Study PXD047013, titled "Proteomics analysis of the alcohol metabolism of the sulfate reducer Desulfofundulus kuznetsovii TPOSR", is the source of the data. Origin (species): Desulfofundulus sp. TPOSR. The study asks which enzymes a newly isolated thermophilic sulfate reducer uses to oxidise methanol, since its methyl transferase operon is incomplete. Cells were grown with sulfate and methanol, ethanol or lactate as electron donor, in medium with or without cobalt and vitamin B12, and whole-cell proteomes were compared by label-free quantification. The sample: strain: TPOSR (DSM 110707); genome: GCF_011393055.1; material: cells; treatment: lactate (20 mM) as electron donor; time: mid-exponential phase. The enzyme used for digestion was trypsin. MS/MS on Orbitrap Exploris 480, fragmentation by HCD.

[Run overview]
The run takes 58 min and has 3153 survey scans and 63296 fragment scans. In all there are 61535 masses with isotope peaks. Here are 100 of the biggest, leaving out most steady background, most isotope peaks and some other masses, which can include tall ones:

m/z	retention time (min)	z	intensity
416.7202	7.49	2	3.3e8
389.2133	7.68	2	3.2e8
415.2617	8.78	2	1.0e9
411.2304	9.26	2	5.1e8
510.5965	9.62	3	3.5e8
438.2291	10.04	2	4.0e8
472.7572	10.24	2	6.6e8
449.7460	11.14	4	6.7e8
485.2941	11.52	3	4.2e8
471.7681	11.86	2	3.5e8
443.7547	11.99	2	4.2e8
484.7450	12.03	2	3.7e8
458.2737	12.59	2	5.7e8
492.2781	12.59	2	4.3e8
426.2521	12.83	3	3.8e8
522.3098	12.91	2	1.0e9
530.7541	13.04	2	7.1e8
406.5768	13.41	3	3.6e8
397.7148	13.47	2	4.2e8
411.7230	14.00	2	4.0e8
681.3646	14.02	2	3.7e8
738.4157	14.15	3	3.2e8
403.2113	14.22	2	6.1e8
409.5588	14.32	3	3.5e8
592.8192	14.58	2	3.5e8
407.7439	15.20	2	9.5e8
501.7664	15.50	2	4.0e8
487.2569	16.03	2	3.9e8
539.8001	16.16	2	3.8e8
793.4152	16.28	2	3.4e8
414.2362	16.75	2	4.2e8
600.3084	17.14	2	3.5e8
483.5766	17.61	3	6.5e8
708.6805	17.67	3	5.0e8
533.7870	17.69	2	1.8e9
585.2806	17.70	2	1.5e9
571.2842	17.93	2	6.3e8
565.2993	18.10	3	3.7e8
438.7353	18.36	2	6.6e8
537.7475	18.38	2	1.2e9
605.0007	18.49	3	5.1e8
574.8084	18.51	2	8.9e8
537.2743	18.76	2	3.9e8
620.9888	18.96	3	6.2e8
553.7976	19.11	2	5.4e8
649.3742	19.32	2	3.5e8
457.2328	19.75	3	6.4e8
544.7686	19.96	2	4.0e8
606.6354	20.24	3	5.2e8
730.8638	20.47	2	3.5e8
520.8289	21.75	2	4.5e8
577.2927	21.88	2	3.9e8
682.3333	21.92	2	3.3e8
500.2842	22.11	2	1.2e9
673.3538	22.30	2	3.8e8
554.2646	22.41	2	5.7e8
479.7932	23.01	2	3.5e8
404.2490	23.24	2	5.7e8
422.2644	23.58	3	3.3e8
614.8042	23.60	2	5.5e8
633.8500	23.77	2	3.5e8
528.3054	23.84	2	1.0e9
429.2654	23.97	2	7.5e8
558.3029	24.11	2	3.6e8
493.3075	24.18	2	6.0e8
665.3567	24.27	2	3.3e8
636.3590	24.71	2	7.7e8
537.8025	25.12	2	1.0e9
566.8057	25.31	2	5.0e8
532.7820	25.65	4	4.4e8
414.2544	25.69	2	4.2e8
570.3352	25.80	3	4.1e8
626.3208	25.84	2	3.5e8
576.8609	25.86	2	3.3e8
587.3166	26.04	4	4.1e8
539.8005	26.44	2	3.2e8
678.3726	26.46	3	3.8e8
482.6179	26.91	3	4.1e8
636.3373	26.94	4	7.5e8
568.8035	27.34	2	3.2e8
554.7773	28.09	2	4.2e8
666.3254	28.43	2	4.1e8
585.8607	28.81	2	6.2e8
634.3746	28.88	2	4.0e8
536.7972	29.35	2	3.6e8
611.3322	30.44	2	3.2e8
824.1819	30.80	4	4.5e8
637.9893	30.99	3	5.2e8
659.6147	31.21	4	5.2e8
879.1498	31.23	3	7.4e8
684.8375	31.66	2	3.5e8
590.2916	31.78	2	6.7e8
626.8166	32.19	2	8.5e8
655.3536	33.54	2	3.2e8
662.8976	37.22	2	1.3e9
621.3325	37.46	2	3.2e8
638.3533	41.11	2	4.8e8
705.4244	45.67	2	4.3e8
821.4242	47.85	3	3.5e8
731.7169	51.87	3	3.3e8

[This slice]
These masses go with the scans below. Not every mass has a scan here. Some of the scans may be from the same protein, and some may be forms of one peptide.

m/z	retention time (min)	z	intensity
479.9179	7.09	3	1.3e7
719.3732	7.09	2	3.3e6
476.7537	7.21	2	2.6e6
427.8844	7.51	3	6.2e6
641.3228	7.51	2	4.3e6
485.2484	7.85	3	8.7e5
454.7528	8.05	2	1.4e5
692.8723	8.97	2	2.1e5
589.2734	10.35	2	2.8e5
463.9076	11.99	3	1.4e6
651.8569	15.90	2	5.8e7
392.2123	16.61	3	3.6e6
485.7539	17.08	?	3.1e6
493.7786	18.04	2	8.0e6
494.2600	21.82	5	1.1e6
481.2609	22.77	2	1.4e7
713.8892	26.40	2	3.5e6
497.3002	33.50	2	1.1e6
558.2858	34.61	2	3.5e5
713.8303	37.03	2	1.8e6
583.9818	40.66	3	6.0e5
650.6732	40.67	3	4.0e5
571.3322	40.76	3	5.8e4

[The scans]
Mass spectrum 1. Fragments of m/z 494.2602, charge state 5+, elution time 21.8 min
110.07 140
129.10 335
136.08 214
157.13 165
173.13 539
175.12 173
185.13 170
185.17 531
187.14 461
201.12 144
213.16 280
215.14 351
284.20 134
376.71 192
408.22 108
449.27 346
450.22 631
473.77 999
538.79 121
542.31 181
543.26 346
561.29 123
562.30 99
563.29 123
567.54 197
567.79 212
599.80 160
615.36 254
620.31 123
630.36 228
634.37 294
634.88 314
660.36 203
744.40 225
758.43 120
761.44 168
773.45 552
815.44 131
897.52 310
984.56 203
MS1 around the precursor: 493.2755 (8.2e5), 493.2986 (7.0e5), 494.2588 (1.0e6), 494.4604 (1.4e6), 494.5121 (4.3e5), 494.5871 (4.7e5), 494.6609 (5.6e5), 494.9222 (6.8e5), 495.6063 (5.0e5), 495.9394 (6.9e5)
Putative peptide: SLDDKIEKDYQSVPPHGGNLVR (60%); none of these (40%)
From: threonine-phosphate decarboxylase (SAMN02745219_00364, A0A1M6BB02, Desulfofundulus thermosubterraneus), if the peptide is right
Peak assignments: 110.07 is H immonium | 136.08 is Y immonium | 173.13 is a2+ | 175.12 is y1+ | 201.12 is b2+ | 376.71 is y7++ | 473.77 is y9++ | 615.36 is y6+

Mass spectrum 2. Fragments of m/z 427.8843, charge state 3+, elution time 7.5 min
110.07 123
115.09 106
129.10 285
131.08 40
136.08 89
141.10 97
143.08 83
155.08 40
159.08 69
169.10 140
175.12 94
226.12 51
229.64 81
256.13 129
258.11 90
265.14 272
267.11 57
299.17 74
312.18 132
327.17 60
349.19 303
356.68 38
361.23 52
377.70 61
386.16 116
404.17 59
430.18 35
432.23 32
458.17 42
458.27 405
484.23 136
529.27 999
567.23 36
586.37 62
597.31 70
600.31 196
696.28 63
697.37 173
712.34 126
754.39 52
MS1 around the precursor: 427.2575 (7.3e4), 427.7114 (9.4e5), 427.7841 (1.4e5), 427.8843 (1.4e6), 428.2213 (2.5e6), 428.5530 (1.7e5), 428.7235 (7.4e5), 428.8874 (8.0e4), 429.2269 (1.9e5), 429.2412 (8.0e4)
Putative peptide: HEHYEKPSVR (99%)
From: Small ribosomal subunit protein bS21 (rpsU, A0A6N7IPY9, Desulfofundulus thermobenzoicus)
Peak assignments: 110.07 is H immonium | 136.08 is Y immonium | 175.12 is y1+ | 229.64 is y4++ | 267.11 is b2+ | 361.23 is y3+ | 386.16 is b3-H2O+ | 404.17 is b3+ | 430.18 is int EHY | 458.27 is y4+ | 567.23 is b4+ | 586.37 is y5+ | 696.28 is b5+
Looks chimeric with: TGPAPAGER [z=2] - 159.08 is b2+ | 256.13 is b3+ | 327.17 is b4+ | 432.23 is y4+ | 529.27 is y5+ | 600.31 is y6+ | 754.39 is y8+

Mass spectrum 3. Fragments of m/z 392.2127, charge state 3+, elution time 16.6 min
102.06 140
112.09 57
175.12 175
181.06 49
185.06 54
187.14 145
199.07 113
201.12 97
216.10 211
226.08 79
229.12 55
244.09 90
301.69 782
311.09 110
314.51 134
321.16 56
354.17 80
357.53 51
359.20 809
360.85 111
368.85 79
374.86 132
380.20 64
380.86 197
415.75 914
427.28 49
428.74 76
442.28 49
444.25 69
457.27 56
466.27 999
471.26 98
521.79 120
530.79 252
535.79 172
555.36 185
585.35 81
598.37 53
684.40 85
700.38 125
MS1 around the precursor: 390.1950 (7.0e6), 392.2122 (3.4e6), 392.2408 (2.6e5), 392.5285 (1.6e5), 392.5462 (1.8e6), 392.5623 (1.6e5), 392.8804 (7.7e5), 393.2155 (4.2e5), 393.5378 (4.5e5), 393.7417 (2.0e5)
Putative peptide: NETLDSALRR (99%)
From: Small ribosomal subunit protein bS21 (rpsU, A0A6N7IPY9, Desulfofundulus thermobenzoicus)
Peak assignments: 102.06 is E immonium | 112.09 is R-NH3 immonium | 175.12 is y1+ | 201.12 is int LD-CO | 216.10 is a2+ | 226.08 is b2-H2O+ | 229.12 is int LD | 244.09 is b2+ | 301.69 is y5++ | 359.20 is y6++ | 415.75 is y7++ | 427.28 is y3-NH3+ | 457.27 is y8-H2O++ | 466.27 is y8++ | 521.79 is y9-H2O++ | 530.79 is y9++ | 585.35 is y5-NH3+ | 700.38 is y6-NH3+

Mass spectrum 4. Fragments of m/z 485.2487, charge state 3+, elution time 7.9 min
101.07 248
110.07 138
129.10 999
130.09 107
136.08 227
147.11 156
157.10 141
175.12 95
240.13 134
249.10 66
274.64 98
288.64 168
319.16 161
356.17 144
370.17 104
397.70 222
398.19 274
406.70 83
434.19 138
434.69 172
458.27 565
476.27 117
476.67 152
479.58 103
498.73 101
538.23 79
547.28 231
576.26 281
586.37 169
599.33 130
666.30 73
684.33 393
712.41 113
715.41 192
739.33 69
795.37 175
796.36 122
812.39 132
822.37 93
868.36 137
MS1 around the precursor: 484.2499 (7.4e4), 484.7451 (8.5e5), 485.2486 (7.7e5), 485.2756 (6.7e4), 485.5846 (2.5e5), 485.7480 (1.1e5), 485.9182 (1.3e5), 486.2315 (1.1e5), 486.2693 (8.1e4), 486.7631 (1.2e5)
Putative peptide: RH[Oxidation]EHYEKPSVR (40%); RHEH[Oxidation]YEKPSVR (35%); none of these (25%)
From: Small ribosomal subunit protein bS21 (rpsU, A0A6N7IPY9, Desulfofundulus thermobenzoicus), if the peptide is right
Peak assignments for the leading candidate: 110.07 is H immonium | 136.08 is Y immonium | 175.12 is y1+ | 288.64 is b4++ | 370.17 is b5++ | 434.69 is b6++ | 458.27 is y4+ | 479.58 is prec-NH3+++ | 498.73 is b7++ | 576.26 is b4+ | 586.37 is y5+ | 715.41 is y6+ | 739.33 is b5+ | 868.36 is b6+

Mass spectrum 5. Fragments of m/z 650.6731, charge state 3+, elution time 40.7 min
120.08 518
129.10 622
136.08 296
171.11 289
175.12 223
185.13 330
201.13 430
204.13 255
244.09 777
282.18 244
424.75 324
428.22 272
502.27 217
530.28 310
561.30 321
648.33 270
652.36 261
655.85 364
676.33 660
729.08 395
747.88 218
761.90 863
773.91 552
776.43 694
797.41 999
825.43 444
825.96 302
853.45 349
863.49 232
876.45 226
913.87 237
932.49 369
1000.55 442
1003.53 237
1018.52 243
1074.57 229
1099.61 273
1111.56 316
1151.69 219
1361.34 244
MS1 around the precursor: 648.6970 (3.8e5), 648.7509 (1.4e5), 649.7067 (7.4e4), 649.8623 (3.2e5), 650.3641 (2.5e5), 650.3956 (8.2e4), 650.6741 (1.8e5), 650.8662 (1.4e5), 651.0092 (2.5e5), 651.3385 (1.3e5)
Putative peptide: not identified

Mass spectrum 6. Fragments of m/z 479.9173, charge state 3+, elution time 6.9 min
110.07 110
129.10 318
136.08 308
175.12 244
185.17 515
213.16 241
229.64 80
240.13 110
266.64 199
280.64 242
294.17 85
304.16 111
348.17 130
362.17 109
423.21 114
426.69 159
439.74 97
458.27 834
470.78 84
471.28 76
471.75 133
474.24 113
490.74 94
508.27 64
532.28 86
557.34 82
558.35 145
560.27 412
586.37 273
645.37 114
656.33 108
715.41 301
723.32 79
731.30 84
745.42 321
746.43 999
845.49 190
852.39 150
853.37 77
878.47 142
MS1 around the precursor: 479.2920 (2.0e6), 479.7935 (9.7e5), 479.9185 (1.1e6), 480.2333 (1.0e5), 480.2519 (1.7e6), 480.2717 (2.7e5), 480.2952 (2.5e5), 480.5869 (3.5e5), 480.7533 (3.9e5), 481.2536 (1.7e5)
Against scan 2, the neutral mass is about 156.10 Da heavier. Recurring here: that scan's y1+, y4+, y4++ and y5+. Moved by the same mass: scan 2's b2+ to 423.21 (b3+ here), b3+ to 560.27 (b4+ here).
Putative peptide: RHEHYEKPSVR (99%)
From: Small ribosomal subunit protein bS21 (rpsU, A0A6N7IPY9, Desulfofundulus thermobenzoicus)
Peak assignments: 110.07 is H immonium | 136.08 is Y immonium | 175.12 is y1+ | 229.64 is y4++ | 280.64 is b4++ | 294.17 is b2+ | 362.17 is b5++ | 423.21 is b3+ | 426.69 is b6++ | 439.74 is y7++ | 458.27 is y4+ | 474.24 is prec-NH3+++ | 490.74 is b7++ | 508.27 is y8++ | 532.28 is a4+ | 560.27 is b4+ | 586.37 is y5+ | 715.41 is y6+ | 878.47 is y7+

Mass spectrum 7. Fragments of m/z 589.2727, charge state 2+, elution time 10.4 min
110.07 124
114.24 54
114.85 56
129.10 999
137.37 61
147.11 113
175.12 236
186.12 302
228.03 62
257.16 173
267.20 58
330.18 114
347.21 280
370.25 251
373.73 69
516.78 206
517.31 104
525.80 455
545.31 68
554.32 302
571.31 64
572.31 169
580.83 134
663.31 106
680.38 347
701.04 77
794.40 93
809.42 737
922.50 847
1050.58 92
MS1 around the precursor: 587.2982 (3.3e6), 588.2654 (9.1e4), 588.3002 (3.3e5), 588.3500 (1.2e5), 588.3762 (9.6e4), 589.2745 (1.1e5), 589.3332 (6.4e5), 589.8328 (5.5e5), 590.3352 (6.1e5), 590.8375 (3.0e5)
Putative peptide: none found

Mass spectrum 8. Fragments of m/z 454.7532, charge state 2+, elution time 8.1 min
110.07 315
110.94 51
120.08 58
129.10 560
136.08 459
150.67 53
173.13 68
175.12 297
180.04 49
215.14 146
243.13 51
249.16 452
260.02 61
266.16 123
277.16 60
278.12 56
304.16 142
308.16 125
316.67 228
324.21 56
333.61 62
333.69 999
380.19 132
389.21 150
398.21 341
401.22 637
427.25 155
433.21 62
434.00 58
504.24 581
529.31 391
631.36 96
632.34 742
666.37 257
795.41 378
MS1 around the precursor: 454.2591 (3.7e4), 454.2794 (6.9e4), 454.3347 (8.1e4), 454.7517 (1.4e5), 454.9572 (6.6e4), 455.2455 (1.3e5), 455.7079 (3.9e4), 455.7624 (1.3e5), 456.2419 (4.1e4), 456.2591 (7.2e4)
Putative peptide: LEHKPER (99%)
From: Uncharacterized protein (SAMN02745219_00074, A0A1M6AAA5, Desulfofundulus thermosubterraneus)
Peak assignments: 110.07 is H immonium | 175.12 is y1+ | 215.14 is a2+ | 243.13 is b2+ | 266.16 is int HK | 304.16 is y2+ | 333.69 is y5++ | 380.19 is b3+ | 389.21 is y6-H2O++ | 398.21 is y6++ | 401.22 is y3+ | 529.31 is y4+ | 666.37 is y5+ | 795.41 is y6+

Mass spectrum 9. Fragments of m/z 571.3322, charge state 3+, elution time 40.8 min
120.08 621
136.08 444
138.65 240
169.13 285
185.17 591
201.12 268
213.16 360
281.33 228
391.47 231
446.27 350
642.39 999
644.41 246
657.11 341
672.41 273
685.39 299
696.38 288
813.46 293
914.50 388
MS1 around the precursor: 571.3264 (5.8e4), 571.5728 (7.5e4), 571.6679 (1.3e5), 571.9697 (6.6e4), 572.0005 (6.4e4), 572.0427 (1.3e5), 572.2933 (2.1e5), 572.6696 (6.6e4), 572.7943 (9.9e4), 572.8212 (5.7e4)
Putative peptide: VLIDPFITGNPVATVR (90%)
From: UPF0173 metal-dependent hydrolase SAMN02745219_00930 (SAMN02745219_00930, A0A1M6DIU6, Desulfofundulus thermosubterraneus)
Peak assignments: 120.08 is F immonium | 185.17 is a2+ | 201.12 is int TV | 213.16 is b2+ | 446.27 is y4+ | 642.39 is y6+ | 685.39 is b6+ | 813.46 is y8+ | 914.50 is y9+

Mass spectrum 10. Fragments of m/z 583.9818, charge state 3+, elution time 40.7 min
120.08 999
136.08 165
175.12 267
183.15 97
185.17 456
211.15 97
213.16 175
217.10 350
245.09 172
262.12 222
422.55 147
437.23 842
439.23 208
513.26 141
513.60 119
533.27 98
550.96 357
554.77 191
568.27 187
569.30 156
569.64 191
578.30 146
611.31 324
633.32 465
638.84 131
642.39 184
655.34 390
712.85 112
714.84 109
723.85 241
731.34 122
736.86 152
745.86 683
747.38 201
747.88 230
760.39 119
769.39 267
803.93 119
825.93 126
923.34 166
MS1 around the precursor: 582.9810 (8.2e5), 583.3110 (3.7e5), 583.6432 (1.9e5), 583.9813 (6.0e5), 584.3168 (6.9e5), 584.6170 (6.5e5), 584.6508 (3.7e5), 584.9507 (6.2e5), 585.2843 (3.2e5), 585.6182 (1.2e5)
Putative peptide: not identified

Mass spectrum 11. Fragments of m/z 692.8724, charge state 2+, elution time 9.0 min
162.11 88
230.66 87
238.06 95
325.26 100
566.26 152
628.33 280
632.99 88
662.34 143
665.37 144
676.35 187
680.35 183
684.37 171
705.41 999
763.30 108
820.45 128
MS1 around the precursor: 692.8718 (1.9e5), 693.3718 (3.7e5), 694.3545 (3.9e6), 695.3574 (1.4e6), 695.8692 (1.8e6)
Putative peptide: EKVHADPPPAAPR (60%); none of these (40%)
From: Anti-sigma-W factor RsiW (SAMN02745219_02343, A0A1M6IIX3, Desulfofundulus thermosubterraneus), if the peptide is right
Peak assignments: 662.34 is b6-H2O+ | 680.35 is b6+ | 705.41 is y7+

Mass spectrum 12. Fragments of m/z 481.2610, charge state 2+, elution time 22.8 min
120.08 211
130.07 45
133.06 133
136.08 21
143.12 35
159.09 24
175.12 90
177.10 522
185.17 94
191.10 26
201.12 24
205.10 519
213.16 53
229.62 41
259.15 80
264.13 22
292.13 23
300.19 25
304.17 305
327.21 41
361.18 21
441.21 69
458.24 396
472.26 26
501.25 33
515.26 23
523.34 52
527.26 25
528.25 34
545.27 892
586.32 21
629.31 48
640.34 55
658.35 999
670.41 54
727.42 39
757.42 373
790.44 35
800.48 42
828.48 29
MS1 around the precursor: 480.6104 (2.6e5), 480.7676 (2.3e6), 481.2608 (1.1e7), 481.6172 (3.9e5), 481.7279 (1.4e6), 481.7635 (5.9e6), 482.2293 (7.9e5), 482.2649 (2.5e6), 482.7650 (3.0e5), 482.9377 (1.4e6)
Putative peptide: GFVLSPGER (99%)
From: Orotate phosphoribosyltransferase (pyrE, A0A1M6BSU9, Desulfofundulus thermosubterraneus)
Peak assignments: 120.08 is F immonium | 175.12 is y1+ | 177.10 is a2+ | 185.17 is int VL-CO | 201.12 is int LS | 205.10 is b2+ | 213.16 is int VL | 229.62 is y4++ | 264.13 is y5-H2O++ | 300.19 is int VLS | 304.17 is b3+ | 361.18 is y3+ | 441.21 is y4-NH3+ | 458.24 is y4+ | 472.26 is prec-H2O++ | 527.26 is y5-H2O+ | 528.25 is y5-NH3+ | 545.27 is y5+ | 640.34 is b7-H2O+ | 658.35 is b7+ | 757.42 is y7+

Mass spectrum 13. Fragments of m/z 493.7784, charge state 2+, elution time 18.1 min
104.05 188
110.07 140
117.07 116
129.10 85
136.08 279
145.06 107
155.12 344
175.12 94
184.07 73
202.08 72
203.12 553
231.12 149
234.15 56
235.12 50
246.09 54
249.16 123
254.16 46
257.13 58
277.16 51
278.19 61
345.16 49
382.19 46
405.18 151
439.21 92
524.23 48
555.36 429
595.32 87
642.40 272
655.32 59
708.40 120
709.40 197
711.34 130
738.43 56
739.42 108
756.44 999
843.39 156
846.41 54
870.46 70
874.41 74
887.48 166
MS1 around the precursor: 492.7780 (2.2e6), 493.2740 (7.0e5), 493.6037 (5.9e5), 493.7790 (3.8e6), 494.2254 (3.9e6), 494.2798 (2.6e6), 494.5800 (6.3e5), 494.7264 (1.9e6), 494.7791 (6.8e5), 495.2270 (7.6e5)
Putative peptide: VMNSPVLAR (99%)
From: Phosphoglucosamine mutase (glmM, A0A1M6E4G1, Desulfofundulus thermosubterraneus)
Peak assignments: 104.05 is M immonium | 175.12 is y1+ | 184.07 is int NS-H2O | 202.08 is int NS | 203.12 is a2+ | 231.12 is b2+ | 246.09 is int MN | 278.19 is y5++ | 345.16 is b3+ | 555.36 is y5+ | 642.40 is y6+ | 738.43 is y7-H2O+ | 739.42 is y7-NH3+ | 756.44 is y7+ | 870.46 is y8-NH3+ | 887.48 is y8+

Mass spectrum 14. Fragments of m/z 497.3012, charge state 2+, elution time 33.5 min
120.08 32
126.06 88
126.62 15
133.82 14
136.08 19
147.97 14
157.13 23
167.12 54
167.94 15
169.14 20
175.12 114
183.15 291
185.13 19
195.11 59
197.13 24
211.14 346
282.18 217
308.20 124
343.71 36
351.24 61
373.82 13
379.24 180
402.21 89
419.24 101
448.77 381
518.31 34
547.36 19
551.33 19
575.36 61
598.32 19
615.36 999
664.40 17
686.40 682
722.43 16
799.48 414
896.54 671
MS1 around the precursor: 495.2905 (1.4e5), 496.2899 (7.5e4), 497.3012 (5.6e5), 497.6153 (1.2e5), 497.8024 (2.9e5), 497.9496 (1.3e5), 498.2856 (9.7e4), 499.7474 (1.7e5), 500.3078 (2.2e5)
Putative peptide: not identified

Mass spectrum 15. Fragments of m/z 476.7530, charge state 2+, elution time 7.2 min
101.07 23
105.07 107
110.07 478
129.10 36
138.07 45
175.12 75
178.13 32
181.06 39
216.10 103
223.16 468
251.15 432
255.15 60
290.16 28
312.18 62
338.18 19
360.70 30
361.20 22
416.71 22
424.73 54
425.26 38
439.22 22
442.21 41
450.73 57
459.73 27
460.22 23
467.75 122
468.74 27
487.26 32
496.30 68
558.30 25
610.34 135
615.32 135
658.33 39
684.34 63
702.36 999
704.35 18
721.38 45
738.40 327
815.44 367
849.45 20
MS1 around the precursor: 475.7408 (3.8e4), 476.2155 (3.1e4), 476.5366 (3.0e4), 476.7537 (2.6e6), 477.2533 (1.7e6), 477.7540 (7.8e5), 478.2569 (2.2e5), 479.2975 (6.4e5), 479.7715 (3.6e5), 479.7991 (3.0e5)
Putative peptide: HLSGAGGTPR (99%)
From: Orotate phosphoribosyltransferase (pyrE, A0A1M6BSU9, Desulfofundulus thermosubterraneus)
Peak assignments: 110.07 is H immonium | 175.12 is y1+ | 216.10 is int SGA | 223.16 is a2+ | 251.15 is b2+ | 255.15 is y2-NH3+ | 338.18 is b3+ | 467.75 is prec-H2O++ | 487.26 is y5+ | 558.30 is y6+ | 615.32 is y7+ | 684.34 is y8-H2O+ | 702.36 is y8+ | 815.44 is y9+

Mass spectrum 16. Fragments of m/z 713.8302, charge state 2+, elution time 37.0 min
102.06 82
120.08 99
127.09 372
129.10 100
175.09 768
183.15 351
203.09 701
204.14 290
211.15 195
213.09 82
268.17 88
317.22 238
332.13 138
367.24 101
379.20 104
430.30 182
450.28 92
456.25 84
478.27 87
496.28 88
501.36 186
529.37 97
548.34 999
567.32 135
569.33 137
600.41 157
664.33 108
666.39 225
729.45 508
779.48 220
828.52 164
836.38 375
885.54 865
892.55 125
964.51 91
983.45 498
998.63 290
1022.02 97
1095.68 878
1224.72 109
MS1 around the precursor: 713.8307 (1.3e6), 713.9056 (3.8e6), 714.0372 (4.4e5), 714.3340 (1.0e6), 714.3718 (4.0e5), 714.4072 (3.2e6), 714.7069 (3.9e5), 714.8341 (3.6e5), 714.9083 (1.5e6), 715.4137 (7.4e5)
Putative peptide: GDTGLFGDMAMVGR (60%); none of these (40%)
From: UPF0173 metal-dependent hydrolase SAMN02745219_00930 (SAMN02745219_00930, A0A1M6DIU6, Desulfofundulus thermosubterraneus), if the peptide is right
Peak assignments: 120.08 is F immonium | 664.33 is y6+ | 836.38 is y8+ | 983.45 is y9+

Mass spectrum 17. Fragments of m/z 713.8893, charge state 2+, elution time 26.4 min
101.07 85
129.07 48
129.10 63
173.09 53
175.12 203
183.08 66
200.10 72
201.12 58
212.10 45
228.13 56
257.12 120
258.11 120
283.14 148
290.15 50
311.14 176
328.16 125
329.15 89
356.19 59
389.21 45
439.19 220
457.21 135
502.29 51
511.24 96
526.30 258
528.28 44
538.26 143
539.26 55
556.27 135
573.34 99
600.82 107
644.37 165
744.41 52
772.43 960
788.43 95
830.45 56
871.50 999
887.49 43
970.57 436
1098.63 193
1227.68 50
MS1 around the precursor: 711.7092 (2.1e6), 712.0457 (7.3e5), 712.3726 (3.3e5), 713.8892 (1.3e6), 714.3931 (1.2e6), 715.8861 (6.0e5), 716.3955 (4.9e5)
Putative peptide: EAGAQVVGAAALVDR (99%)
From: Orotate phosphoribosyltransferase (pyrE, A0A1M6BSU9, Desulfofundulus thermosubterraneus)
Peak assignments: 101.07 is Q immonium | 129.07 is int AG | 173.09 is a2+ | 175.12 is y1+ | 183.08 is b2-H2O+ | 200.10 is int AQ | 228.13 is int QV | 257.12 is int GAQ | 258.11 is b3+ | 290.15 is y2+ | 311.14 is b4-H2O+ | 328.16 is int AGAQ | 329.15 is b4+ | 356.19 is int GAQV | 389.21 is y3+ | 439.19 is b5-H2O+ | 457.21 is b5+ | 502.29 is y4+ | 528.28 is a6+ | 538.26 is b6-H2O+ | 556.27 is b6+ | 573.34 is y5+ | 644.37 is y6+ | 772.43 is y8+ | 871.50 is y9+ | 970.57 is y10+ | 1098.63 is y11+

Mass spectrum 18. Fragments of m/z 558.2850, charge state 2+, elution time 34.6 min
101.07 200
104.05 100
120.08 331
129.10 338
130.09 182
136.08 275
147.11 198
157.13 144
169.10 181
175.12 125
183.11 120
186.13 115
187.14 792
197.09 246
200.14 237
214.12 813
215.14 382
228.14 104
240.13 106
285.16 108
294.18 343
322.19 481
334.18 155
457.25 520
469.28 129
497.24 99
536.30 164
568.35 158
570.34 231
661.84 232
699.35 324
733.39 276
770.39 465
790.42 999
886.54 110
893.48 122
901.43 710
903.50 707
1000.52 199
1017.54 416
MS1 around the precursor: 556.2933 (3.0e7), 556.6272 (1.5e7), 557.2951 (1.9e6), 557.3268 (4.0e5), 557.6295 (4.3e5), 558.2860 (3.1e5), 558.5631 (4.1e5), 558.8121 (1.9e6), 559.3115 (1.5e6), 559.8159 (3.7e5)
Putative peptide: TLMAYVDFR (99%)
From: 5-formyltetrahydrofolate cyclo-ligase (SAMN02745219_03256, A0A1M6LVY5, Desulfofundulus thermosubterraneus)
Peak assignments: 104.05 is M immonium | 120.08 is F immonium | 136.08 is Y immonium | 175.12 is y1+ | 187.14 is a2+ | 215.14 is b2+ | 322.19 is y2+ | 334.18 is int AYV | 699.35 is y5+ | 770.39 is y6+ | 901.43 is y7+

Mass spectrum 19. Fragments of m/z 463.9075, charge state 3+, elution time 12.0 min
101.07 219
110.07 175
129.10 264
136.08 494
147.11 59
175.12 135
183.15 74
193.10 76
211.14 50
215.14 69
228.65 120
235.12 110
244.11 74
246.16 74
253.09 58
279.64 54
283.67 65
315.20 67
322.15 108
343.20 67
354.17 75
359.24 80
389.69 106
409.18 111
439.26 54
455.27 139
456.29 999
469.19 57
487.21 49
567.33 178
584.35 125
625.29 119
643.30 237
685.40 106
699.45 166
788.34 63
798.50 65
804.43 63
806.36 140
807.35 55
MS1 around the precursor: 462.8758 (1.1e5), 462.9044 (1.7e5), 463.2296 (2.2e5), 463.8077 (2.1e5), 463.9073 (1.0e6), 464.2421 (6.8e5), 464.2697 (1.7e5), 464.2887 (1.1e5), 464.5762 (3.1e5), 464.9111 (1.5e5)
Putative peptide: unassigned

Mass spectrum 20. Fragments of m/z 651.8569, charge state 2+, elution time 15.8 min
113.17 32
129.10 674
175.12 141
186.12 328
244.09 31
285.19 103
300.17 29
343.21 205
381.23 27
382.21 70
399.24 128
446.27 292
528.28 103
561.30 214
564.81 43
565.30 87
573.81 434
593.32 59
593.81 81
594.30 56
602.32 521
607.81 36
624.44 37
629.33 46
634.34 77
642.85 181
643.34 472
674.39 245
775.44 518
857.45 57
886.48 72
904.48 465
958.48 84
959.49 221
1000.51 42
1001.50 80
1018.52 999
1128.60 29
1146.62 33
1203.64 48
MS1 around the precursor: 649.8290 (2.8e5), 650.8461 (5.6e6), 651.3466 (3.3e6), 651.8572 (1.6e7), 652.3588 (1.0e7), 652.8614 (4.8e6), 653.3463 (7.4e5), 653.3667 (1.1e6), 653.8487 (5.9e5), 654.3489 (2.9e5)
Putative peptide: VGKNETLDSALR (99%)
From: Small ribosomal subunit protein bS21 (rpsU, A0A6N7IPY9, Desulfofundulus thermobenzoicus)
Peak assignments: 129.10 is a2+ | 175.12 is y1+ | 186.12 is int GK | 244.09 is int NE | 285.19 is b3+ | 300.17 is int GKN | 381.23 is b4-H2O+ | 382.21 is b4-NH3+ | 399.24 is b4+ | 446.27 is y4+ | 528.28 is b5+ | 561.30 is y5+ | 564.81 is b11++ | 565.30 is y10-NH3++ | 573.81 is y10++ | 593.32 is y11-H2O++ | 593.81 is y11-NH3++ | 602.32 is y11++ | 629.33 is b6+ | 642.85 is prec-H2O++ | 643.34 is prec-NH3++ | 674.39 is y6+ | 775.44 is y7+ | 857.45 is b8+ | 886.48 is y8-H2O+ | 904.48 is y8+ | 1000.51 is y9-H2O+ | 1001.50 is y9-NH3+ | 1018.52 is y9+ | 1128.60 is b11+ | 1146.62 is y10+ | 1203.64 is y11+

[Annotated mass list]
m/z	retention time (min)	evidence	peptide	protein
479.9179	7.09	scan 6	RHEHYEKPSVR	rpsU
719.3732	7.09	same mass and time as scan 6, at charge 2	RHEHYEKPSVR	rpsU
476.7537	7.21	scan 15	HLSGAGGTPR	pyrE
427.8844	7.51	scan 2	HEHYEKPSVR	rpsU
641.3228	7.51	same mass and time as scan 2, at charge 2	HEHYEKPSVR	rpsU
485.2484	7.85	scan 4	RH[Oxidation]EHYEKPSVR (only a guess)	rpsU, if the peptide is right
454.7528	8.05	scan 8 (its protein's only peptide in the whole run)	LEHKPER	Uncharacterized protein (A0A1M6AAA5) (rests on one peptide)
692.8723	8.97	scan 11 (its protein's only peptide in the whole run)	EKVHADPPPAAPR (uncertain)	Anti-sigma-W factor RsiW (A0A1M6IIX3), if the peptide is right (rests on one peptide)
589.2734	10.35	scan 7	unknown	-
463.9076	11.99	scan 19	unknown	-
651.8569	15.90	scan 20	VGKNETLDSALR	rpsU
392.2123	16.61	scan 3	NETLDSALRR	rpsU
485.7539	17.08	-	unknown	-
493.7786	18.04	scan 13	VMNSPVLAR	glmM
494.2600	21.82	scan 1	SLDDKIEKDYQSVPPHGGNLVR (uncertain)	threonine-phosphate decarboxylase (A0A1M6BB02), if the peptide is right
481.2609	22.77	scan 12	GFVLSPGER	pyrE
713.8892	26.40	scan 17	EAGAQVVGAAALVDR	pyrE
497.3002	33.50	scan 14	unknown	-
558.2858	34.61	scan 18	TLMAYVDFR	5-formyltetrahydrofolate cyclo-ligase (A0A1M6LVY5)
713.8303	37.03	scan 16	GDTGLFGDMAMVGR (uncertain)	UPF0173 metal-dependent hydrolase SAMN02745219_00930 (A0A1M6DIU6), if the peptide is right
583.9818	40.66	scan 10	unknown	-
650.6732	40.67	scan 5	unknown	-
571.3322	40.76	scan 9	VLIDPFITGNPVATVR	UPF0173 metal-dependent hydrolase SAMN02745219_00930 (A0A1M6DIU6)

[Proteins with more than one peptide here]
- Scans 2, 3, 6 and 20: 4 peptides of Small ribosomal subunit protein bS21 (rpsU, A0A6N7IPY9, Desulfofundulus thermobenzoicus). These scans cover residues 6-18 and 34-44 of its 58 residues. Scan 4 may belong here too.
- Scans 12, 15 and 17: 3 peptides of Orotate phosphoribosyltransferase (pyrE, A0A1M6BSU9, Desulfofundulus thermosubterraneus). These scans cover residues 105-113, 136-150 and 193-202 of its 203 residues.